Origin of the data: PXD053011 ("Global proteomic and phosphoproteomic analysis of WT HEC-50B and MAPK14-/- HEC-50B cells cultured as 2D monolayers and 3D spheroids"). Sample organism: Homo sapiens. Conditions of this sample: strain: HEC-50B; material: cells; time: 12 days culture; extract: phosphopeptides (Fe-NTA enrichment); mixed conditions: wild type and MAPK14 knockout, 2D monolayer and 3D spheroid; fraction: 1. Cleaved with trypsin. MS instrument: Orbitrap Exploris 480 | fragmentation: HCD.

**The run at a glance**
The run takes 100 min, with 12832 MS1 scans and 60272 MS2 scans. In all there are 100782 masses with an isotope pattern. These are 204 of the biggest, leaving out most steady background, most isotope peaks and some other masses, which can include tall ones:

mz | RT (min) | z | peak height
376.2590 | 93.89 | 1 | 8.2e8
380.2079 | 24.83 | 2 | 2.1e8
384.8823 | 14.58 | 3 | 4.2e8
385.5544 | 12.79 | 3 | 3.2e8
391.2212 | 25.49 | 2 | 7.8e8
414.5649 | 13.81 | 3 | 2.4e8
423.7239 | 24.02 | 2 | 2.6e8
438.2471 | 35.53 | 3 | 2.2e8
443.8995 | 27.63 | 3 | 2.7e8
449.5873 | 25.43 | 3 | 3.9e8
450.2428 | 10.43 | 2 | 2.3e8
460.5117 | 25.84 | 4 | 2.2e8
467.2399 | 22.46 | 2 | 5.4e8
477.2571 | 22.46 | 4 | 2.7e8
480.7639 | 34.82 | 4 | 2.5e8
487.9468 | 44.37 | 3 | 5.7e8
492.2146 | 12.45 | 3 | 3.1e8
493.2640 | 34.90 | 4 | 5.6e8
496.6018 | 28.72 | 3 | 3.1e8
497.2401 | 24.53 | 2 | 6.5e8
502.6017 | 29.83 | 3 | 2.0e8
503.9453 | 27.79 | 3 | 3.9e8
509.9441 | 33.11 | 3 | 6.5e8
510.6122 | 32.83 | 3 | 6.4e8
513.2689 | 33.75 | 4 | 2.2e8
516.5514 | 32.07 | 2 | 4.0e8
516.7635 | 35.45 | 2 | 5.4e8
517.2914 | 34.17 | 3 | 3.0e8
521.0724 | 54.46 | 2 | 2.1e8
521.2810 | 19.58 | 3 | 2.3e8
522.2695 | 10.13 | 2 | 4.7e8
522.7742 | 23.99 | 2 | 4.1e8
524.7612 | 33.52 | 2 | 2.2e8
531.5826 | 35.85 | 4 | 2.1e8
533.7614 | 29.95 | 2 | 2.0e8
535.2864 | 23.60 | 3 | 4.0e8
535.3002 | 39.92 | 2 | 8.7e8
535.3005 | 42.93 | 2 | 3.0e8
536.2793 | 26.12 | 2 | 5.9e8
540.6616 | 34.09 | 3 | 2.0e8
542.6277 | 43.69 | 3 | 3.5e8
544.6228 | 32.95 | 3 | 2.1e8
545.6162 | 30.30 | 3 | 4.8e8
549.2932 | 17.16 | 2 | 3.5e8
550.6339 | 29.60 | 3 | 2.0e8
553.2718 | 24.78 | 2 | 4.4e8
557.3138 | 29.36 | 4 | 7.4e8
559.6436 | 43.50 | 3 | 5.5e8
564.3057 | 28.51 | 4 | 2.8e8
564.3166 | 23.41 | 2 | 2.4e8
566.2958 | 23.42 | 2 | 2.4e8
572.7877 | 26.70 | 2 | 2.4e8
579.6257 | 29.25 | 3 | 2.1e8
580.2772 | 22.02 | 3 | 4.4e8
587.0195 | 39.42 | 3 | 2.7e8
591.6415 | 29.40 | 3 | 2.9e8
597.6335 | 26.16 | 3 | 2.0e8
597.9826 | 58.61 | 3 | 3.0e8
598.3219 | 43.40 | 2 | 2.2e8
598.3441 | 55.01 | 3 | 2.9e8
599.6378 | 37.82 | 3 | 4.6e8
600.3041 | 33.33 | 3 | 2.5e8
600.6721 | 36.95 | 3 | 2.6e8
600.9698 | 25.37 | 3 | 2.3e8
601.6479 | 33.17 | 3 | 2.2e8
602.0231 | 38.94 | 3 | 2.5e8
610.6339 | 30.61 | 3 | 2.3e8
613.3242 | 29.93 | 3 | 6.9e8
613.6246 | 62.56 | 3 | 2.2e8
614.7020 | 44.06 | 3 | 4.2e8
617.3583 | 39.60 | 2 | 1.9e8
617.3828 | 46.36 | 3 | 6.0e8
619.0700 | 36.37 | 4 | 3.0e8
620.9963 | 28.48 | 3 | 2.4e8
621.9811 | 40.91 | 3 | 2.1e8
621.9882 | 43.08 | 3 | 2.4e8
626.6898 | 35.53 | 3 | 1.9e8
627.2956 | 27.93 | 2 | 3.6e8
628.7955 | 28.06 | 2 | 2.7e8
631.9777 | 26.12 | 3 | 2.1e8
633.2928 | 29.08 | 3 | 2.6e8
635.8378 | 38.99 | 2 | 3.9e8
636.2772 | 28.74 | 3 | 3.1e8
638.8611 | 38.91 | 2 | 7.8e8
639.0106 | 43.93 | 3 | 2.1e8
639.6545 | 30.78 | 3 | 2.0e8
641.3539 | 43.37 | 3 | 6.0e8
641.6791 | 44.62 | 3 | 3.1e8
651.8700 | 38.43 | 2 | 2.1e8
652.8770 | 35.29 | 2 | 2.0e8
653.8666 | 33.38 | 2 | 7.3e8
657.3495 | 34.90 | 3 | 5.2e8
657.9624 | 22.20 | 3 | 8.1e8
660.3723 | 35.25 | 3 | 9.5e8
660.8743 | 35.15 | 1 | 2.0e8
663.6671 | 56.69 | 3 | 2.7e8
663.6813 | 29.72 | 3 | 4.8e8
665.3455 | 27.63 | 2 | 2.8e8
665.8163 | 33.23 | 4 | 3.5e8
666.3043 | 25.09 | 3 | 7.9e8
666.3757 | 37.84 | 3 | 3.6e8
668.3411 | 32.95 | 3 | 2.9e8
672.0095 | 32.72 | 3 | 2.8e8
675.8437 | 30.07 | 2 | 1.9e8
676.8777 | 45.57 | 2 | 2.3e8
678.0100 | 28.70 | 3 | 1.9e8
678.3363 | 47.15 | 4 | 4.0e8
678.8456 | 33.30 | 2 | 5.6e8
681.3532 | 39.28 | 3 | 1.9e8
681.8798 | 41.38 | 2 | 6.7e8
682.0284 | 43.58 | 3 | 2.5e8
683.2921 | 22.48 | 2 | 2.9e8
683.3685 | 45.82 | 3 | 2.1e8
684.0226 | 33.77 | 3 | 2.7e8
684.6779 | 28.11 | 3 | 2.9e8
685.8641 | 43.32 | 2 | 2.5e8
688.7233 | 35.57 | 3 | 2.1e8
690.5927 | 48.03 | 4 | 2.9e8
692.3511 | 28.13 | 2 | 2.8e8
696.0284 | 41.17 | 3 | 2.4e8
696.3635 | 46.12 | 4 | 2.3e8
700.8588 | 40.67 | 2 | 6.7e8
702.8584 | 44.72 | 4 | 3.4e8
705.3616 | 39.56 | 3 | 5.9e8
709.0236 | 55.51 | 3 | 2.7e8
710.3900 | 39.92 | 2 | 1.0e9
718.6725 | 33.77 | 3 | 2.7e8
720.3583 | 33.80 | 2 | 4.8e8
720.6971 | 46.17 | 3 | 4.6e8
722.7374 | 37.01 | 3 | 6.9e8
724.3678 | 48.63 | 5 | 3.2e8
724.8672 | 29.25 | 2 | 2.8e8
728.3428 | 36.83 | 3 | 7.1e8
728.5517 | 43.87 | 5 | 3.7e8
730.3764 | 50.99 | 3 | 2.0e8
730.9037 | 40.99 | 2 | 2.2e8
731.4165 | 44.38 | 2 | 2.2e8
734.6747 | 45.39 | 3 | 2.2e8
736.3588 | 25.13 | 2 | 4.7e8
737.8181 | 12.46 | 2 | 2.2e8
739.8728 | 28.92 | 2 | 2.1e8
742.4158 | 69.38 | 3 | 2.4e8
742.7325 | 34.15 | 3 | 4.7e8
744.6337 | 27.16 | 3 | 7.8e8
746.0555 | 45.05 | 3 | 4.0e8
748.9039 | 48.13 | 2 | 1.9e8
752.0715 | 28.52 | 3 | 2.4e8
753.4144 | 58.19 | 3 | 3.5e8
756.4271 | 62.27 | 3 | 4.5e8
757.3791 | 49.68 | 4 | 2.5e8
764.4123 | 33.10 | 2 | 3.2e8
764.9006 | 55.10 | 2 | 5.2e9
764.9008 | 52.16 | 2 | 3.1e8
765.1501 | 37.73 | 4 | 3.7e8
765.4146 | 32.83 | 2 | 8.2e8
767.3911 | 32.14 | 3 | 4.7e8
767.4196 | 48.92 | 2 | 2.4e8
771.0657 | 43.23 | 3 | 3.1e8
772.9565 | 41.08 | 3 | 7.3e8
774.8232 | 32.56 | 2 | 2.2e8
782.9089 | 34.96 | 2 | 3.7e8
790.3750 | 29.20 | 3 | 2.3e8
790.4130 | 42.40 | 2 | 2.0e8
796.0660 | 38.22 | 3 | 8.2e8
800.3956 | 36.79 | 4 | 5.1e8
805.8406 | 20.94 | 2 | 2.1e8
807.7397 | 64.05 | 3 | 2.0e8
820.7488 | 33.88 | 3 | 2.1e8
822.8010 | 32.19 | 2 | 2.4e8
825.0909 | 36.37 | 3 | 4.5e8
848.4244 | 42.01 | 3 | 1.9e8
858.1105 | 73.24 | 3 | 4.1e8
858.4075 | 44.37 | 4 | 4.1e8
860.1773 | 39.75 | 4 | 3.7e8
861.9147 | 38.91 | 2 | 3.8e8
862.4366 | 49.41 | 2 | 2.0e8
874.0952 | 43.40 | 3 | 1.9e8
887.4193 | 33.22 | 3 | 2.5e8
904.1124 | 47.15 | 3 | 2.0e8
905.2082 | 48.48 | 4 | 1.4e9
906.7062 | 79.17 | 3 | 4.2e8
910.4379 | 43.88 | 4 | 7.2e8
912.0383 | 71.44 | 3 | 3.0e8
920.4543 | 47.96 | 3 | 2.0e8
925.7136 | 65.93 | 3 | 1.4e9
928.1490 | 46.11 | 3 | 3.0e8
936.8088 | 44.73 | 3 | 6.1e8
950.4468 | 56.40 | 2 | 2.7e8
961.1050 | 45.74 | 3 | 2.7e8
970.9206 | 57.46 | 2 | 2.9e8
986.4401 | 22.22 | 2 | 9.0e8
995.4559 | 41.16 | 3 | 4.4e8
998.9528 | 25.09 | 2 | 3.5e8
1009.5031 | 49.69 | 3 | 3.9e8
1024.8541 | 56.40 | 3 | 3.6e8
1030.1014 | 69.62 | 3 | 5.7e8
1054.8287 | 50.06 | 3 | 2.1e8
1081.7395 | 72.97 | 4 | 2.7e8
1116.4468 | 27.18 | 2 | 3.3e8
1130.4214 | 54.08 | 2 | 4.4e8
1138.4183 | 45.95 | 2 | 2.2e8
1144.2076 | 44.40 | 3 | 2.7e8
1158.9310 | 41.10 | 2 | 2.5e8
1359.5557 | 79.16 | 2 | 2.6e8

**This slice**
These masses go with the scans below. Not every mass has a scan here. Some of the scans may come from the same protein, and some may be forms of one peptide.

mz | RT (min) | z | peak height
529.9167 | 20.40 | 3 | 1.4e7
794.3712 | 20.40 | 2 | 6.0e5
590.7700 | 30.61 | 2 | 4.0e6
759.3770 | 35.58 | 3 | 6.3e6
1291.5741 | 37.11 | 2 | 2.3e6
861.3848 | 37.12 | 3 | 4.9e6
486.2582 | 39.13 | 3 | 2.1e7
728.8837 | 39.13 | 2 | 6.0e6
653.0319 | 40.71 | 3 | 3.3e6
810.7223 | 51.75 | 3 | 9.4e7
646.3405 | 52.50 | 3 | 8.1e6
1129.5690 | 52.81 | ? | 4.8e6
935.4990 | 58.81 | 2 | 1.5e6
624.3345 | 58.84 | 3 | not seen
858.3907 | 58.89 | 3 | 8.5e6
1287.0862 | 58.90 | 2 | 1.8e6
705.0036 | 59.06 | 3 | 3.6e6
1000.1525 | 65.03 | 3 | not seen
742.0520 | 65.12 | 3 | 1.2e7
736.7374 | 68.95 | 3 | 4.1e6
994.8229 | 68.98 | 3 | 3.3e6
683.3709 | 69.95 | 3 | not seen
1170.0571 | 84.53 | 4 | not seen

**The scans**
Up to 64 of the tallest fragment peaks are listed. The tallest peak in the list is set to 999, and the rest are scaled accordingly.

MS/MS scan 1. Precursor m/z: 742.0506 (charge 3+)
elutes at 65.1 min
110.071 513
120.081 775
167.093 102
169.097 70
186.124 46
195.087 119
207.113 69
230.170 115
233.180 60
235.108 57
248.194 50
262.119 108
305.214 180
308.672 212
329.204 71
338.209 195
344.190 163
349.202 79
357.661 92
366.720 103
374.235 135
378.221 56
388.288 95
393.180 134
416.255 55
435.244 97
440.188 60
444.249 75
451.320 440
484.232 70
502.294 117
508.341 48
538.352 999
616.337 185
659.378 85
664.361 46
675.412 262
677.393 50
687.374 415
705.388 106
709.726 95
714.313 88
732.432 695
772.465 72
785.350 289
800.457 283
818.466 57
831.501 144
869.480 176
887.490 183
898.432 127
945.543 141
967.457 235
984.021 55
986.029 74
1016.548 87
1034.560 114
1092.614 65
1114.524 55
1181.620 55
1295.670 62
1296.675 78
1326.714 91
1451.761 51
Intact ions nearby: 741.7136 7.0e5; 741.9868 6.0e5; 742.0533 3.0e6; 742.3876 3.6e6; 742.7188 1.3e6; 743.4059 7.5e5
Assignments:
| m/z | ion |
|---|---|
| 538.352 | y2 |
| 120.081 | immonium F |
| 732.432 | y4 |
| 110.071 | immonium H |
| 451.320 | y1 |
| 687.374 | b4-H3PO4 |
| 785.350 | b4 |
| 800.457 | b5-H3PO4 |
| 675.412 | y3 |
| 967.457 | b6-H2O |
| 338.209 | y3 2+ |
| 616.337 | b3-H3PO4 |
| 887.490 | b6-H3PO4 |
| 305.214 | cleaved tag |
| 831.501 | y5 |
| 945.543 | y6 |
| 898.432 | b5 |
| 195.087 | int. GH |
| 502.294 | b2-H3PO4 |
| 1034.560 | b7-H3PO4 |
| 262.119 | int. FN |
| 366.720 | y4 2+ |
| 167.093 | int. GH-CO |
| 1326.714 | y9 |
| 714.313 | b3 |
| 1296.675 | b9-H3PO4 M+1 |
| 329.204 | y3-H2O 2+ |
| 207.113 | int. SF-CO |
| 1092.614 | y7 |
| 1295.670 | b9-H3PO4 |
| 235.108 | int. SF |
| 416.255 | y5 2+ |
| 1181.620 | b8-H3PO4 |
| 1114.524 | b7-H2O |
| 1451.761 | b11-H3PO4 |
Peptide candidates: {"(+304.21)-S(+79.97)QNAISFFNVGHSK(+304.21)": "99%"}
Protein: Oxysterol-binding protein-related protein 11 (OSBPL11, Q9BXB4)

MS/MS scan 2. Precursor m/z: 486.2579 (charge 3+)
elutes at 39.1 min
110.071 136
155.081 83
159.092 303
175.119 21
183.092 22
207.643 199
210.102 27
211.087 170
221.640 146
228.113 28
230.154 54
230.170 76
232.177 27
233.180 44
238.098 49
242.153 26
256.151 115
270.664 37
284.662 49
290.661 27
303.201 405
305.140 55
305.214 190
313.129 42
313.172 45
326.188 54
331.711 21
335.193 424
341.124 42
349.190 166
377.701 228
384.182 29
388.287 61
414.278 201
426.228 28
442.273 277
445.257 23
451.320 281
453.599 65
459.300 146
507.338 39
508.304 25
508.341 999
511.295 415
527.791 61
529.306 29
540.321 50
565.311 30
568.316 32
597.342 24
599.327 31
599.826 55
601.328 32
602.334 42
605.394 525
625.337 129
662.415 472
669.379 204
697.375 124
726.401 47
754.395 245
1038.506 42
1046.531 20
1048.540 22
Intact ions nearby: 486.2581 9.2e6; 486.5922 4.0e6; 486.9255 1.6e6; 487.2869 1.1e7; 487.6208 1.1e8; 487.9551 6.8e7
Assignments:
| m/z | ion |
|---|---|
| 508.341 | y2 |
| 605.394 | y3 |
| 662.415 | y4 |
| 511.295 | b2-H3PO4 |
| 303.201 | y3 2+ |
| 159.092 | immonium W |
| 451.320 | y1 |
| 442.273 | b1 |
| 754.395 | b4-H3PO4 |
| 377.701 | b4-H3PO4 2+ |
| 414.278 | a1 |
| 305.214 | cleaved tag |
| 349.190 | b3-H3PO4 2+ |
| 221.640 | b1 2+ |
| 110.071 | immonium H |
| 697.375 | b3-H3PO4 |
| 256.151 | b2-H3PO4 2+ |
| 155.081 | int. GP |
| 453.599 | precursor-H3PO4 3+ |
| 305.140 | b2 2+ |
| 426.228 | b5-H3PO4 2+ |
| 331.711 | y4 2+ |
Peptide candidates: {"(+304.21)-HS(+79.97)WGPGK(+304.21)": "99%"}
Protein: A-kinase anchor protein 13 (AKAP13, Q12802)

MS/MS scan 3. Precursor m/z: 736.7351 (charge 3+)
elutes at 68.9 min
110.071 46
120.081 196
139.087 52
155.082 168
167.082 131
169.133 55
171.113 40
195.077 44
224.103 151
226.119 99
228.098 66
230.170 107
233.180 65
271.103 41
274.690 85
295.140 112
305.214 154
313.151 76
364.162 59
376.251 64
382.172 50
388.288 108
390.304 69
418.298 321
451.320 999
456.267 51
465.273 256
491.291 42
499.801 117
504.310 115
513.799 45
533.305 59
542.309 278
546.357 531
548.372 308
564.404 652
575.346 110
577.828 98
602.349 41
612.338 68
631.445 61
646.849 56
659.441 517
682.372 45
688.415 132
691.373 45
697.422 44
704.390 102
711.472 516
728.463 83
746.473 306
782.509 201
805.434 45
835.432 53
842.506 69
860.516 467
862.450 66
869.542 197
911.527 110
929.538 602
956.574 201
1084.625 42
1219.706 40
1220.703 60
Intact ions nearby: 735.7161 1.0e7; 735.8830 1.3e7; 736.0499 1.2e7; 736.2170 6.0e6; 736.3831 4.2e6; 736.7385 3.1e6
Assignments:
| m/z | ion |
|---|---|
| 451.320 | y1 |
| 564.404 | y2 |
| 929.538 | b6-H3PO4 |
| 546.357 | b2 |
| 659.441 | b3 |
| 711.472 | y3 |
| 860.516 | b5 |
| 418.298 | b1 |
| 746.473 | b4 |
| 956.574 | y6 |
| 782.509 | y4 |
| 869.542 | y5 |
| 120.081 | immonium F |
| 155.082 | int. PG |
| 305.214 | cleaved tag |
| 226.119 | int. PGA |
| 728.463 | b4-H2O |
| 313.151 | int. PGAS |
| 390.304 | a1 |
| 842.506 | b5-H2O |
| 631.445 | a3 |
| 1084.625 | y8 |
Peptide candidates: {"(+304.21)-LQLSNS(+79.97)PGASSAFLK(+304.21)": "99%"}
Protein: A-kinase anchor protein 13 (AKAP13, Q12802)

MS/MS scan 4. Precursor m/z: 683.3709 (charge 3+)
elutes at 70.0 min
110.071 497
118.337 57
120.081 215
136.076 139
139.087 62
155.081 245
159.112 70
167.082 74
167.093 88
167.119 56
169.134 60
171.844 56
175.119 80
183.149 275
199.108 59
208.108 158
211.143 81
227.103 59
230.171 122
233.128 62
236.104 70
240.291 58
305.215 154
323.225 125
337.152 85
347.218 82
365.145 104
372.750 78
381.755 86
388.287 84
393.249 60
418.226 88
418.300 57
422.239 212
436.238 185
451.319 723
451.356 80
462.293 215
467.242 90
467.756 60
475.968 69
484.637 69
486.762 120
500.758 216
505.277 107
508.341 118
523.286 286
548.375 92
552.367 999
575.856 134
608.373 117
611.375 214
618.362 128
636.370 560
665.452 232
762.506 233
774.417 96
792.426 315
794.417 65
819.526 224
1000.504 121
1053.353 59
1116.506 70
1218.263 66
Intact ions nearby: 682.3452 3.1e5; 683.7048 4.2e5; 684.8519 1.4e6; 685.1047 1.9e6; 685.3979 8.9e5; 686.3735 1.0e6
Assignments:
| m/z | ion |
|---|---|
| 552.367 | y2 |
| 451.319 | y1 |
| 636.370 | b3 |
| 792.426 | b5-H3PO4 |
| 523.286 | b2 |
| 183.149 | int. PL-CO |
| 155.081 | int. GP |
| 762.506 | y4 |
| 665.452 | y3 |
| 819.526 | y5 |
| 305.215 | cleaved tag |
| 618.362 | b3-H2O |
| 608.373 | a3 |
| 505.277 | b2-H2O |
| 381.755 | y4 2+ |
| 211.143 | int. PL |
| 372.750 | y4-H2O 2+ |
| 227.103 | int. PE |
| 199.108 | int. PE-CO |
Peptide candidates: {"(+304.21)-MSLSS(+79.97)PELGPLTK(+304.21)": "90%", "(+304.21)-MSLS(+79.97)SPELGPLTK(+304.21)": "10%"}
Protein: A-kinase anchor protein 13 (AKAP13, Q12802)

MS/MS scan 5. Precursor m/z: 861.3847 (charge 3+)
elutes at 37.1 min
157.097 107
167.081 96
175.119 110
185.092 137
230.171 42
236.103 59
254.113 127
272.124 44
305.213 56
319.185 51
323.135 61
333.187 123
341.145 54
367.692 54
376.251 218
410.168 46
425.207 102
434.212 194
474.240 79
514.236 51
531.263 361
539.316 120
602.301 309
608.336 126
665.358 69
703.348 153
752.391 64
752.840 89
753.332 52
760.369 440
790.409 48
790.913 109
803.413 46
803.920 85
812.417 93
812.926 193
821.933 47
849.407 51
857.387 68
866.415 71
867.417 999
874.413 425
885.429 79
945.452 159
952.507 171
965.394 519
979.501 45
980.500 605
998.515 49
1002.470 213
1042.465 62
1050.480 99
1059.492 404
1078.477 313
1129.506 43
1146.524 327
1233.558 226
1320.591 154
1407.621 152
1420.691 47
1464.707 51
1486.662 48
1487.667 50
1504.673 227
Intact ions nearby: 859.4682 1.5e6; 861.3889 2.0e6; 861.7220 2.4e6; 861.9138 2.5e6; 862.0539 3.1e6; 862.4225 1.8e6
Assignments:
| m/z | ion |
|---|---|
| 867.417 | b6-H3PO4 |
| 980.500 | b7-H3PO4 |
| 965.394 | b6 |
| 760.369 | y10 |
| 874.413 | y11 |
| 1059.492 | y14 |
| 531.263 | y7 |
| 1146.524 | y15 |
| 1078.477 | b7 |
| 602.301 | y8 |
| 1504.673 | y19 |
| 1233.558 | y16 |
| 376.251 | b1 |
| 1002.470 | y13 |
| 945.452 | y12 |
| 1320.591 | y17 |
| 703.348 | y9 |
| 1407.621 | y18 |
| 185.092 | int. PS |
| 254.113 | int. PSS-H2O |
| 608.336 | b3-H3PO4 |
| 539.316 | b2 |
| 175.119 | y1 |
| 157.097 | int. PS-CO |
| 1050.480 | a7 |
| 167.081 | int. PS-H2O |
| 752.840 | y19 2+ |
| 474.240 | y6 |
| 665.358 | b4-H3PO4 |
| 857.387 | y11-NH3 |
| 752.391 | b5-H3PO4 |
| 1042.465 | y14-NH3 |
| 305.213 | cleaved tag |
| 514.236 | y7-NH3 |
| 1487.667 | y19-H2O M+1 |
| 1486.662 | y19-H2O |
| 272.124 | int. PSS |
| 1129.506 | y15-NH3 |
Peptide candidates: {"(+304.21)-AYS(+79.97)GSDLPSSSSGGANGTAGGGGGAR": "85%", "(+304.21)-AYSGS(+79.97)DLPSSSSGGANGTAGGGGGAR": "10%"}
Protein: E3 ubiquitin-protein ligase ZNRF2 (ZNRF2, Q8NHG8)

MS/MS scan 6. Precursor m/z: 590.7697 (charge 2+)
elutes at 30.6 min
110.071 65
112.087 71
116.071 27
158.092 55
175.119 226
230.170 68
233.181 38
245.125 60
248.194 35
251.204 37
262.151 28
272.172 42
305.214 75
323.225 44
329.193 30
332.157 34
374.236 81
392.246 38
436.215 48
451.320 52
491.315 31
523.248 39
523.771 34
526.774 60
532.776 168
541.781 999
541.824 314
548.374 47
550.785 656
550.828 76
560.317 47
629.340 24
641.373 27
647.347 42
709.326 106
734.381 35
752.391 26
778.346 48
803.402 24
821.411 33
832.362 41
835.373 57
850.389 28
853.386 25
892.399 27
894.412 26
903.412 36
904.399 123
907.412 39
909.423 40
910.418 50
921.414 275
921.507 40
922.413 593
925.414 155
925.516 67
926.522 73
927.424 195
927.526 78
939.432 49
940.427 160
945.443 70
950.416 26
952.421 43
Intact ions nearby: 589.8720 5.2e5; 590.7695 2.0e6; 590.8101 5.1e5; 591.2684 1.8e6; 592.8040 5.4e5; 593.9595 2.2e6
Assignments:
| m/z | ion |
|---|---|
| 541.781 | precursor-H3PO4 2+ |
| 175.119 | y1 |
| 709.326 | y6 |
| 305.214 | cleaved tag |
| 112.087 | immonium R-NH3 |
| 245.125 | y2-NH3 |
| 158.092 | y1-NH3 |
| 436.215 | y4 |
| 560.317 | b2-H3PO4 |
| 647.347 | b3-H3PO4 |
| 832.362 | b4 |
| 523.248 | y5 |
| 734.381 | b4-H3PO4 |
| 332.157 | y3-NH3 |
| 821.411 | b5-H3PO4 |
| 262.151 | y2 |
Peptide candidates: {"(+304.21)-S(+79.97)WSSSSR": "98%"}
Protein: Enhancer of mRNA-decapping protein 3 (EDC3, Q96F86)

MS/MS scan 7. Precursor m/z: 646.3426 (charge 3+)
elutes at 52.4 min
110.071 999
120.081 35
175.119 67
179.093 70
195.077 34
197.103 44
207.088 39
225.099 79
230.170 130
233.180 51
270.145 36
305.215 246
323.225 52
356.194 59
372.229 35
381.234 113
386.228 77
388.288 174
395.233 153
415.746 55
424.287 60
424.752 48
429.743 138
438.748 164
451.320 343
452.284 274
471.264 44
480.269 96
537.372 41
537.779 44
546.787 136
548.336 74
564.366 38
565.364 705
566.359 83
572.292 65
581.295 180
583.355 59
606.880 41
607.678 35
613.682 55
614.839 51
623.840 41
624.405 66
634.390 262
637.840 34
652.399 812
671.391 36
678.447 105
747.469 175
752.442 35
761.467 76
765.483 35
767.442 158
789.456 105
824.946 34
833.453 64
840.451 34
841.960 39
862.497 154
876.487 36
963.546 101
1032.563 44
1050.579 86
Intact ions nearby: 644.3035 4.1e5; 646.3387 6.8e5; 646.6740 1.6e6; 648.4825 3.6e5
Assignments:
| m/z | ion |
|---|---|
| 110.071 | immonium H |
| 652.399 | b3 |
| 565.364 | b2 |
| 451.320 | y1 |
| 452.284 | b1 |
| 634.390 | b3-H2O |
| 305.215 | cleaved tag |
| 581.295 | b8-H3PO4 2+ |
| 747.469 | y4-H3PO4 |
| 438.748 | b5 2+ |
| 862.497 | y5-H3PO4 |
| 395.233 | b4 2+ |
| 429.743 | b5-H2O 2+ |
| 546.787 | b7 2+ |
| 678.447 | y3 |
| 789.456 | b4 |
| 963.546 | y6-H3PO4 |
| 480.269 | b6-H2O 2+ |
| 1050.579 | y7-H3PO4 |
| 225.099 | int. SH |
| 386.228 | b4-H2O 2+ |
| 761.467 | a4 |
| 548.336 | y2-NH3 |
| 624.405 | a3 |
| 424.287 | a1 |
| 613.682 | precursor-H3PO4 3+ |
| 197.103 | int. SH-CO |
| 537.779 | b7-H2O 2+ |
| 537.372 | a2 |
| 207.088 | int. SH-H2O |
| 876.487 | b5 |
| 120.081 | immonium F |
| 637.840 | b9-H3PO4 2+ |
Peptide candidates: {"(+304.21)-FLSHSTDS(+79.97)LNK(+304.21)": "60%", "(+304.21)-FLSHST(+79.97)DSLNK(+304.21)": "25%"}
Protein: A-kinase anchor protein 13 (AKAP13, Q12802)

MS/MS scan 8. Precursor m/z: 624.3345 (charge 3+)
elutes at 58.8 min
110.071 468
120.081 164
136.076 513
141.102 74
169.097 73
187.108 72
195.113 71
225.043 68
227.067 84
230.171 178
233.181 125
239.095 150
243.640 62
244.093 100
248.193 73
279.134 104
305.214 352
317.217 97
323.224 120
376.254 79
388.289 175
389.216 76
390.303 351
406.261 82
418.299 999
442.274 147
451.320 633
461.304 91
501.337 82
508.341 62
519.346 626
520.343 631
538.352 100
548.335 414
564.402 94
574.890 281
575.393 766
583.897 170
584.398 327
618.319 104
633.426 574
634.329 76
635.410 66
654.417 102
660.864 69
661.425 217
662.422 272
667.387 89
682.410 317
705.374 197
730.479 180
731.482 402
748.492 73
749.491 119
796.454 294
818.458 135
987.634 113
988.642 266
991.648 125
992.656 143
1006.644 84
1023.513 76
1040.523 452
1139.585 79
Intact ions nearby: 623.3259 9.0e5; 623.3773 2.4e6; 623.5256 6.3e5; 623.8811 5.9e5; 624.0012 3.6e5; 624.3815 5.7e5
Assignments:
| m/z | ion |
|---|---|
| 418.299 | b1 |
| 451.320 | y1 |
| 520.343 | y2-H3PO4 |
| 519.346 | b2 |
| 633.426 | y3-H3PO4 |
| 136.076 | immonium Y |
| 1040.523 | b6 |
| 305.214 | cleaved tag |
| 390.303 | a1 |
| 682.410 | b3 |
| 796.454 | b4 |
| 618.319 | y2 |
| 654.417 | a3 |
| 244.093 | int. NE |
| 317.217 | y3-H3PO4 2+ |
| 501.337 | b2-H2O |
| 1139.585 | b7 |
Peptide candidates: {"(+304.21)-ITYNEDVLS(+79.97)K(+304.21) with an M+1 precursor": "99%"}
Protein: E3 ubiquitin-protein ligase ZNRF2 (ZNRF2, Q8NHG8)

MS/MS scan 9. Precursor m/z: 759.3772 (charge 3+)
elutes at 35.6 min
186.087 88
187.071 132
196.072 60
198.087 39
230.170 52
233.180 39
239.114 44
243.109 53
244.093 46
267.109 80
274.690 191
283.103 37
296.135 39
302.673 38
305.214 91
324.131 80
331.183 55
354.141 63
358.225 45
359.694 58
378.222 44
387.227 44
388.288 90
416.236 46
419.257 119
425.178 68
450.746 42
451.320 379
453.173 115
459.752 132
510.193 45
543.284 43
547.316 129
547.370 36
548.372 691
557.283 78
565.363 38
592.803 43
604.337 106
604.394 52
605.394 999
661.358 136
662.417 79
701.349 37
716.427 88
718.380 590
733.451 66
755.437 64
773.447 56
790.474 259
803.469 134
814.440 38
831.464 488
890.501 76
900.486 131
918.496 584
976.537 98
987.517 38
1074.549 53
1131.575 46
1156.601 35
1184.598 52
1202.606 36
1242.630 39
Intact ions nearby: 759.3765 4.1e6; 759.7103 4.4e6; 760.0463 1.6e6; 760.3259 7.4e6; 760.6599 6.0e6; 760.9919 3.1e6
Assignments:
| m/z | ion |
|---|---|
| 605.394 | y3 |
| 548.372 | y2 |
| 718.380 | b5 |
| 918.496 | b7 |
| 831.464 | b6 |
| 451.320 | y1 |
| 790.474 | y5 |
| 274.690 | y2 2+ |
| 661.358 | b4 |
| 803.469 | a6 |
| 187.071 | int. GE |
| 900.486 | b7-H2O |
| 547.316 | b2 |
| 419.257 | b1 |
| 604.337 | b3 |
| 976.537 | y7 |
| 305.214 | cleaved tag |
| 186.087 | int. QG |
| 716.427 | y4-NH3 |
| 890.501 | a7 |
| 733.451 | y4 |
| 773.447 | y5-NH3 |
| 243.109 | int. QGG |
| 1074.549 | b9-H3PO4 |
| 244.093 | int. GEG |
| 1131.575 | b10-H3PO4 |
| 387.227 | y5-NH3 2+ |
| 987.517 | b8-H2O |
| 814.440 | b6-NH3 |
| 701.349 | b5-NH3 |
| 1202.606 | b11-H3PO4 |
Peptide candidates: {"(+304.21)-NQGGGLSSS(+79.97)GAGEGQGPK(+304.21)": "80%", "(+304.21)-NQGGGLSS(+79.97)SGAGEGQGPK(+304.21)": "15%"}
Protein: Bifunctional glutamate/proline--tRNA ligase (EPRS1, P07814)

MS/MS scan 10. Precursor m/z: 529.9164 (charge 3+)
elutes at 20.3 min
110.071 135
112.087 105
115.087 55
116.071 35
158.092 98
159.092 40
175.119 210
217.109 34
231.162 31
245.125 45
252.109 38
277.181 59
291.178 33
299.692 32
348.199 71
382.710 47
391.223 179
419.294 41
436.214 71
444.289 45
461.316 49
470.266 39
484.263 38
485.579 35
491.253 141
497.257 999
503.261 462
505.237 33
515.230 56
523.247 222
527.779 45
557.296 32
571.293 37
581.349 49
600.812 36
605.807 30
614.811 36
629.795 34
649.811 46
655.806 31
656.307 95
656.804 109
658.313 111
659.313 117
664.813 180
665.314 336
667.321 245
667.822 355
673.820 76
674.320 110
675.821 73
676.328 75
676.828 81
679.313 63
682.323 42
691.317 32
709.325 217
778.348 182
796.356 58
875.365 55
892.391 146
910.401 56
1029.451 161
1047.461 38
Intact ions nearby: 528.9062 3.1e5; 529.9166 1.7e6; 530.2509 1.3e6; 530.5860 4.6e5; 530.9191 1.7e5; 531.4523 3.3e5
Compared with scan 6, the neutral mass is about 407.20 Da heavier. The peaks in common include that scan's y1, y4, y5 and y6.
Assignments:
| m/z | ion |
|---|---|
| 497.257 | precursor-H3PO4 3+ |
| 523.247 | y5 |
| 709.325 | y6 |
| 175.119 | y1 |
| 778.348 | y7-H3PO4 |
| 391.223 | b4-H3PO4 2+ |
| 1029.451 | y9-H3PO4 |
| 892.391 | y8-H3PO4 |
| 110.071 | immonium H |
| 112.087 | immonium R-NH3 |
| 158.092 | y1-NH3 |
| 436.214 | y4 |
| 348.199 | b3-NH3 2+ |
| 515.230 | y9-H3PO4 2+ |
| 461.316 | b1 |
| 581.349 | b2-NH3 |
| 527.779 | b6-H3PO4 2+ |
| 245.125 | y2-NH3 |
| 159.092 | immonium W |
| 484.263 | b5-H3PO4 2+ |
| 252.109 | int. HN |
| 571.293 | b7-H3PO4 2+ |
| 614.811 | b8-H3PO4 2+ |
| 291.178 | b2-NH3 2+ |
| 505.237 | y5-H2O |
| 691.317 | y6-H2O |
| 299.692 | b2 2+ |
| 231.162 | b1 2+ |
Peptide candidates: {"(+304.21)-RHNS(+79.97)WSSSSR": "99%"}
Protein: Enhancer of mRNA-decapping protein 3 (EDC3, Q96F86)

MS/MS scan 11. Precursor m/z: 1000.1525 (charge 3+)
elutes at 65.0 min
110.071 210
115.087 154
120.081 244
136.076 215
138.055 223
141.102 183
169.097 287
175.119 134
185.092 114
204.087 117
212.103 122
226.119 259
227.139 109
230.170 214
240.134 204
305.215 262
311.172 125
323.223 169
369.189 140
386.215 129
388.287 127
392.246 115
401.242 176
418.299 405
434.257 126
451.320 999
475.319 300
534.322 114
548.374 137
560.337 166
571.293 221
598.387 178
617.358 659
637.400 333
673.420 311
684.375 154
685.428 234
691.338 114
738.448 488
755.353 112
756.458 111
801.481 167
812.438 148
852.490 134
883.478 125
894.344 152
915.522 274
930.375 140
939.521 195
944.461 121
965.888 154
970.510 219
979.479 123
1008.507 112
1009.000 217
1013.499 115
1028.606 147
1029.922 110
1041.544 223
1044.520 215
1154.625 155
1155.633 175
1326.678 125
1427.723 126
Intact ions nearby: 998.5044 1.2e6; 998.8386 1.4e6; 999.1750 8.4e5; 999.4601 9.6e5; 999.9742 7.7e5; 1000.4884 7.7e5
Assignments:
| m/z | ion |
|---|---|
| 451.320 | y1 |
| 738.448 | y3 |
| 637.400 | y2 |
| 673.420 | b4-H3PO4 |
| 915.522 | b6-H3PO4 |
| 305.215 | cleaved tag |
| 939.521 | y5 |
| 801.481 | b5-H3PO4 |
| 560.337 | b3-H3PO4 |
| 1028.606 | b7-H3PO4 |
| 852.490 | y4 |
| 1013.499 | b6 |
| 392.246 | b1 |
Peptide candidates: {"(+304.21)-SVS(+79.97)IQNITGVGNDENM(+15.99)SNTWK(+304.21)": "98%"}
Protein: A-kinase anchor protein 13 (AKAP13, Q12802)

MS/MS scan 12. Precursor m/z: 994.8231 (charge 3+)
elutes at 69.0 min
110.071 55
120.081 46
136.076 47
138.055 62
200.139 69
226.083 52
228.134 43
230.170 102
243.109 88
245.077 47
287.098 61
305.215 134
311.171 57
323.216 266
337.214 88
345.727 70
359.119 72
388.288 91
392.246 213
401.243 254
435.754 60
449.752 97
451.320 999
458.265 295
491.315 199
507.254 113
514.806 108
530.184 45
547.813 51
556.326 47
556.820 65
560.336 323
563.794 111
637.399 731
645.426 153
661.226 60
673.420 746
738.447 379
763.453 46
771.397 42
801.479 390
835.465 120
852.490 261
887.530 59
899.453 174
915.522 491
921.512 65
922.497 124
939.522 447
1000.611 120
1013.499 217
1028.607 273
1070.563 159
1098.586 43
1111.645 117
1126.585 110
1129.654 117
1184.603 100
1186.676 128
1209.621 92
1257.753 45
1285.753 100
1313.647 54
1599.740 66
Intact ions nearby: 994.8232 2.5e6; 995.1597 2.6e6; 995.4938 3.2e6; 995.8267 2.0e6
Compared with scan 11, this peptide measures about 15.99 Da lighter. Recurring here: that scan's b1, b6, y1, y2, y3, y4 and y5.
Assignments:
| m/z | ion |
|---|---|
| 451.320 | y1 |
| 673.420 | b4-H3PO4 |
| 637.399 | y2 |
| 915.522 | b6-H3PO4 |
| 939.522 | y5 |
| 801.479 | b5-H3PO4 |
| 738.447 | y3 |
| 560.336 | b3-H3PO4 |
| 1028.607 | b7-H3PO4 |
| 852.490 | y4 |
| 1013.499 | b6 |
| 392.246 | b1 |
| 491.315 | b2 |
| 899.453 | b5 |
| 1070.563 | y6 |
| 305.215 | cleaved tag |
| 1186.676 | b9-H3PO4 |
| 922.497 | y5-NH3 |
| 835.465 | y4-NH3 |
| 1129.654 | b8-H3PO4 |
| 1126.585 | b7 |
| 1184.603 | y7 |
| 1285.753 | b10-H3PO4 |
| 1209.621 | b8-H2O |
| 243.109 | int. QN |
| 359.119 | int. NDE |
| 200.139 | int. NI-CO |
| 1599.740 | y11 |
| 921.512 | y5-H2O |
| 287.098 | int. GND |
| 1313.647 | y8 |
| 245.077 | int. DE |
| 228.134 | int. NI |
| 1098.586 | a7 |
| 771.397 | b4 |
Peptide candidates: {"(+304.21)-SVS(+79.97)IQNITGVGNDENMSNTWK(+304.21)": "99%"}
Protein: A-kinase anchor protein 13 (AKAP13, Q12802)

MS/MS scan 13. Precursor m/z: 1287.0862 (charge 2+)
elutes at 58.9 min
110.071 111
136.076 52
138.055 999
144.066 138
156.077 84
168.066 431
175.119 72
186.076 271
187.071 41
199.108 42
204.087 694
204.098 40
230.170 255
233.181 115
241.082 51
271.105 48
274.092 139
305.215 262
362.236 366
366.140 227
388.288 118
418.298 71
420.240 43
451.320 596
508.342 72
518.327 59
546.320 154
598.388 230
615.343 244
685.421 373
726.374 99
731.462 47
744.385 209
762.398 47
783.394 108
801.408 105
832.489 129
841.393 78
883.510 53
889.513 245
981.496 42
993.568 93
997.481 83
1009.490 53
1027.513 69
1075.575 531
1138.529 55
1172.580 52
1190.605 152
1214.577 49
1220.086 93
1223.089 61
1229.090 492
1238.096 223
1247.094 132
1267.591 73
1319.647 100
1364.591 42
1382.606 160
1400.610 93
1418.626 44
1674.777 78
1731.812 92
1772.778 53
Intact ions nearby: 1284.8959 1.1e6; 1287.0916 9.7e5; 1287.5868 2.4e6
Assignments:
| m/z | ion |
|---|---|
| 451.320 | y1 |
| 1075.575 | y7 |
| 685.421 | y3 |
| 362.236 | b1 |
| 305.215 | cleaved tag |
| 889.513 | y5 |
| 615.343 | b4-H3PO4 |
| 598.388 | y2 |
| 1238.096 | precursor-H3PO4 2+ |
| 744.385 | b5-H3PO4 |
| 546.320 | b3 |
| 1190.605 | y8 |
| 832.489 | y4 |
| 801.408 | b6-H3PO4 |
| 1319.647 | y9 |
| 1400.610 | b11-H3PO4 |
| 1731.812 | y13 |
| 1674.777 | y12 |
| 518.327 | a3 |
| 1172.580 | y8-H2O |
Peptide candidates: {"(+304.21)-GPSS(+79.97)EGPEEEDGEGFSFK(+304.21)": "98%"}
Protein: Matrix-remodeling-associated protein 7 (MXRA7, P84157)

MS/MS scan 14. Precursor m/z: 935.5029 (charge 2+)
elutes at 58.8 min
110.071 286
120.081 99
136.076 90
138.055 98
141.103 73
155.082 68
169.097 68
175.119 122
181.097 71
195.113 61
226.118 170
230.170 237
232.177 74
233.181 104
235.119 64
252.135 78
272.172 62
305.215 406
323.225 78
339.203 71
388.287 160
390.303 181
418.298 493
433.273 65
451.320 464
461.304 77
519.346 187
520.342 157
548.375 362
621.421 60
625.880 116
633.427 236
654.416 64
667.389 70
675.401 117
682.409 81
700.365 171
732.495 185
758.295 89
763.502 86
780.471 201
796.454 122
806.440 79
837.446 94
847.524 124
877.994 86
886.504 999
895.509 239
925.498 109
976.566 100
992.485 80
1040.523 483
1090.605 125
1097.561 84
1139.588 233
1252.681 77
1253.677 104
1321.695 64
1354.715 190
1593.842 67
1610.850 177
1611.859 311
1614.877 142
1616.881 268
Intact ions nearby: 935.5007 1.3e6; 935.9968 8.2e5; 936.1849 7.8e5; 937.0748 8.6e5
Assignments:
| m/z | ion |
|---|---|
| 886.504 | precursor-H3PO4 2+ |
| 418.298 | b1 |
| 1040.523 | b6 |
| 451.320 | y1 |
| 305.215 | cleaved tag |
| 633.427 | y3-H3PO4 |
| 1139.588 | b7 |
| 1354.715 | y9-H3PO4 |
| 519.346 | b2 |
| 732.495 | y4-H3PO4 |
| 390.303 | a1 |
| 520.342 | y2-H3PO4 |
| 1090.605 | y7-H3PO4 |
| 847.524 | y5-H3PO4 |
| 796.454 | b4 |
| 925.498 | b5 |
| 1253.677 | y8-H3PO4 |
| 976.566 | y6-H3PO4 |
| 136.076 | immonium Y |
| 682.409 | b3 |
| 1252.681 | b8 |
| 654.416 | a3 |
| 1321.695 | b9-H3PO4 |
Peptide candidates: {"(+304.21)-ITYNEDVLS(+79.97)K(+304.21)": "90%"}
Protein: E3 ubiquitin-protein ligase ZNRF2 (ZNRF2, Q8NHG8)

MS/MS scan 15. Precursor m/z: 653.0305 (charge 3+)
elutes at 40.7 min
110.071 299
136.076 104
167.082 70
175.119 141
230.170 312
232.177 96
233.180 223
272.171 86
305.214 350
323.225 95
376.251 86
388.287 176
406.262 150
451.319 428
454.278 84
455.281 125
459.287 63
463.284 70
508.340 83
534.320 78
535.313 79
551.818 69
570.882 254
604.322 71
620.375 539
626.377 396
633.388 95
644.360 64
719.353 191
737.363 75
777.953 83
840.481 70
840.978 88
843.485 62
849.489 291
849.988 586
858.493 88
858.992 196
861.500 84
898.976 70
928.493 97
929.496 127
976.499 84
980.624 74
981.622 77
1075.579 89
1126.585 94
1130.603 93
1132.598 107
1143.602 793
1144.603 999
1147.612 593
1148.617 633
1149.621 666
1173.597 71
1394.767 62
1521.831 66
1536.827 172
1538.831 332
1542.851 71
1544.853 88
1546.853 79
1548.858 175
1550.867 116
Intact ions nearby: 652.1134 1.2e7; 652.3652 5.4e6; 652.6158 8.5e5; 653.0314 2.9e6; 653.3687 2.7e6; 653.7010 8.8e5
Assignments:
| m/z | ion |
|---|---|
| 620.375 | precursor-H3PO4 3+ |
| 451.319 | y1 |
| 305.214 | cleaved tag |
| 570.882 | y5 2+ |
| 719.353 | b4-H3PO4 |
| 406.262 | b1 |
| 976.499 | b7-H3PO4 |
| 535.313 | b2 |
| 604.322 | b3-H3PO4 |
Peptide candidates: {"(+304.21)-TES(+79.97)DSGLK(+304.21)K(+304.21)": "80%", "(+304.21)-TESDS(+79.97)GLK(+304.21)K(+304.21)": "5%"}
Protein: A-kinase anchor protein 13 (AKAP13, Q12802)

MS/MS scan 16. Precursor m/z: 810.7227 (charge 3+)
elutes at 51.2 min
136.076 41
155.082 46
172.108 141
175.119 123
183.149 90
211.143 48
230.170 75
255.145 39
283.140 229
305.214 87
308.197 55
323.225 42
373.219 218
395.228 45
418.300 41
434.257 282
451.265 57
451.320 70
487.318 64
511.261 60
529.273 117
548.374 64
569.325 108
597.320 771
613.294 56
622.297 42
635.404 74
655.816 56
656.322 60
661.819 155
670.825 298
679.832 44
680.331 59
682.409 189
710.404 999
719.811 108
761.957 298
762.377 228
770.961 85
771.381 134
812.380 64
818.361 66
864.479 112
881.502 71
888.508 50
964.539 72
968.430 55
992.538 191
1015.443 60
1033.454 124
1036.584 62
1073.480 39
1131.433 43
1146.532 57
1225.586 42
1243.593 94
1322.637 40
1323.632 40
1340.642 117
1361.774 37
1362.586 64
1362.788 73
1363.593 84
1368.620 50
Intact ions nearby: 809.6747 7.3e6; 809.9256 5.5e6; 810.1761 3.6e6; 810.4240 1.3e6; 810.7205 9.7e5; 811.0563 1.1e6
Assignments:
| m/z | ion |
|---|---|
| 710.404 | b3 |
| 597.320 | b2 |
| 670.825 | y13-H3PO4 2+ |
| 434.257 | b1 |
| 283.140 | int. PGQ |
| 373.219 | y3 |
| 992.538 | b6 |
| 682.409 | a3 |
| 1033.454 | y10-H3PO4 |
| 175.119 | y1 |
| 529.273 | y5-H3PO4 |
| 1340.642 | y13-H3PO4 |
| 864.479 | b5 |
| 719.811 | y13 2+ |
| 569.325 | a2 |
| 1243.593 | y12-H3PO4 |
| 183.149 | int. IP-CO |
| 305.214 | cleaved tag |
| 964.539 | a6 |
| 818.361 | y8-H3PO4 |
| 1146.532 | y11-H3PO4 |
| 308.197 | int. PPL |
| 211.143 | int. IP |
| 155.082 | int. PG |
| 395.228 | int. PPLS |
| 1131.433 | y10 |
| 622.297 | y12-H3PO4 2+ |
| 136.076 | immonium Y |
Peptide candidates: {"(+304.21)-EYIPGQPPLSQSSDSS(+79.97)PTR": "75%", "(+304.21)-EYIPGQPPLSQSSDS(+79.97)SPTR": "15%"}
Protein: Bifunctional glutamate/proline--tRNA ligase (EPRS1, P07814)

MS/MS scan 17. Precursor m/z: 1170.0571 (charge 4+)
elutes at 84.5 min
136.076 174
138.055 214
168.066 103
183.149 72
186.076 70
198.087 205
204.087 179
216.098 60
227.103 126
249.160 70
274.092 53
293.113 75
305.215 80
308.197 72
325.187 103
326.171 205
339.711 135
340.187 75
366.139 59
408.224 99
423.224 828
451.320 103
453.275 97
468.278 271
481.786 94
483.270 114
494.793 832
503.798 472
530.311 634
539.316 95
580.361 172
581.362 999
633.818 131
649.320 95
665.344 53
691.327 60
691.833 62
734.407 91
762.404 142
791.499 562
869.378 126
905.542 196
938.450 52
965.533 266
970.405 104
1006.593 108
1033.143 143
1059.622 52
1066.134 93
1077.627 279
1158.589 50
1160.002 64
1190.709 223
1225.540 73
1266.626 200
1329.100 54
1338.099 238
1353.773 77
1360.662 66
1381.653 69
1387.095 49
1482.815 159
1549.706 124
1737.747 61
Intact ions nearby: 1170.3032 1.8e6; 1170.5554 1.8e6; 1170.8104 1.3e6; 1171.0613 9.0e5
Assignments:
| m/z | ion |
|---|---|
| 581.362 | b2 |
| 423.224 | int. PPLD |
| 791.499 | b4 |
| 1077.627 | b7 |
| 468.278 | b1 |
| 965.533 | y6 |
| 1338.099 | y23-H3PO4 2+ |
| 1190.709 | b8 |
| 198.087 | int. NT-H2O |
| 326.171 | int. PLD |
| 1266.626 | y9 |
| 905.542 | b5 |
| 136.076 | immonium Y |
| 580.361 | y2 |
| 1482.815 | b10 |
| 633.818 | y9 2+ |
| 227.103 | int. EP |
| 869.378 | y14-H3PO4 2+ |
| 483.270 | y6 2+ |
| 1006.593 | b6 |
| 970.405 | y16-H3PO4 2+ |
| 325.187 | int. PLN |
| 451.320 | y1 |
| 649.320 | int. PPLDPE |
| 734.407 | y4-H2O |
| 305.215 | cleaved tag |
| 1353.773 | b9 |
| 340.187 | int. PEL |
| 293.113 | int. YE |
| 308.197 | int. PPL |
| 1381.653 | y10 |
| 691.833 | y10 2+ M+1 |
| 1737.747 | y14-H3PO4 |
| 216.098 | int. NT |
| 691.327 | y10 2+ |
| 1059.622 | b7-H2O |
| 1387.095 | y23 2+ |
Peptide candidates: {"(+304.21)-YLPLNTALYEPPLDPELPALDSDGDS(+79.97)DDGEDGRGDEK(+304.21)": "85%"}
Protein: PHD finger protein 10 (PHF10, Q8WUB8)

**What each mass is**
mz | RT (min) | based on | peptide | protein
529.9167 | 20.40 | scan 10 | (+304.21)-RHNS(+79.97)WSSSSR | EDC3
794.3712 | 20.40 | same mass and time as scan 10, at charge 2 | (+304.21)-RHNS(+79.97)WSSSSR | EDC3
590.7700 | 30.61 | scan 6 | (+304.21)-S(+79.97)WSSSSR | EDC3
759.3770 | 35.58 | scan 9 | (+304.21)-NQGGGLSSS(+79.97)GAGEGQGPK(+304.21) (site uncertain) | EPRS1
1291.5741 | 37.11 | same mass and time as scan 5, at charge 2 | (+304.21)-AYS(+79.97)GSDLPSSSSGGANGTAGGGGGAR (site uncertain) | ZNRF2
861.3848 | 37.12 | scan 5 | (+304.21)-AYS(+79.97)GSDLPSSSSGGANGTAGGGGGAR (site uncertain) | ZNRF2
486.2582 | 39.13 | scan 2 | (+304.21)-HS(+79.97)WGPGK(+304.21) | AKAP13
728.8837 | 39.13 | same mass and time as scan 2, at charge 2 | (+304.21)-HS(+79.97)WGPGK(+304.21) | AKAP13
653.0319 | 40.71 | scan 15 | (+304.21)-TES(+79.97)DSGLK(+304.21)K(+304.21) (site uncertain) | AKAP13
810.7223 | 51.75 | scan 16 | (+304.21)-EYIPGQPPLSQSSDSS(+79.97)PTR (site uncertain) | EPRS1
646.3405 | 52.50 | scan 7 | (+304.21)-FLSHSTDS(+79.97)LNK(+304.21) (site uncertain) | AKAP13
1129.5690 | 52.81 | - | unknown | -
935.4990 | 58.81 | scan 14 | (+304.21)-ITYNEDVLS(+79.97)K(+304.21) | ZNRF2
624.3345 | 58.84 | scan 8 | (+304.21)-ITYNEDVLS(+79.97)K(+304.21) with an M+1 precursor | ZNRF2
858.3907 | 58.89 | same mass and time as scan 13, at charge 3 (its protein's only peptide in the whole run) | (+304.21)-GPSS(+79.97)EGPEEEDGEGFSFK(+304.21) | MXRA7 (rests on one peptide)
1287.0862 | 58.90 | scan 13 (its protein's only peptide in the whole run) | (+304.21)-GPSS(+79.97)EGPEEEDGEGFSFK(+304.21) | MXRA7 (rests on one peptide)
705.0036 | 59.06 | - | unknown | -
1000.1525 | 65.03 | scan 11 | (+304.21)-SVS(+79.97)IQNITGVGNDENM(+15.99)SNTWK(+304.21) | AKAP13
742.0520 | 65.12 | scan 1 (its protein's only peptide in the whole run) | (+304.21)-S(+79.97)QNAISFFNVGHSK(+304.21) | OSBPL11 (rests on one peptide)
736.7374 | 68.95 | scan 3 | (+304.21)-LQLSNS(+79.97)PGASSAFLK(+304.21) | AKAP13
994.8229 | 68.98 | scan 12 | (+304.21)-SVS(+79.97)IQNITGVGNDENMSNTWK(+304.21) | AKAP13
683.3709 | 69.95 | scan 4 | (+304.21)-MSLSS(+79.97)PELGPLTK(+304.21) (site uncertain) | AKAP13
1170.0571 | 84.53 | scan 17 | (+304.21)-YLPLNTALYEPPLDPELPALDSDGDS(+79.97)DDGEDGRGDEK(+304.21) | PHF10

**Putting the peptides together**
- Scans 2, 3, 4, 7, 11, 12 and 15: 6 peptides of A-kinase anchor protein 13 (AKAP13, Q12802). These scans cover residues 978-992, 1278-1290, 1564-1570, 1904-1935 and 2496-2504 of its 2813 residues.
- Scans 5, 8 and 14: 2 peptides of E3 ubiquitin-protein ligase ZNRF2 (ZNRF2, Q8NHG8). These scans cover residues 17-42 and 185-194 of its 242 residues.
- Scans 6 and 10: 2 peptides of Enhancer of mRNA-decapping protein 3 (EDC3, Q96F86). These scans cover residues 158-167 of its 508 residues.
- Scans 9 and 16: 2 peptides of Bifunctional glutamate/proline--tRNA ligase (EPRS1, P07814). These scans cover residues 871-889 and 992-1009 of its 1512 residues.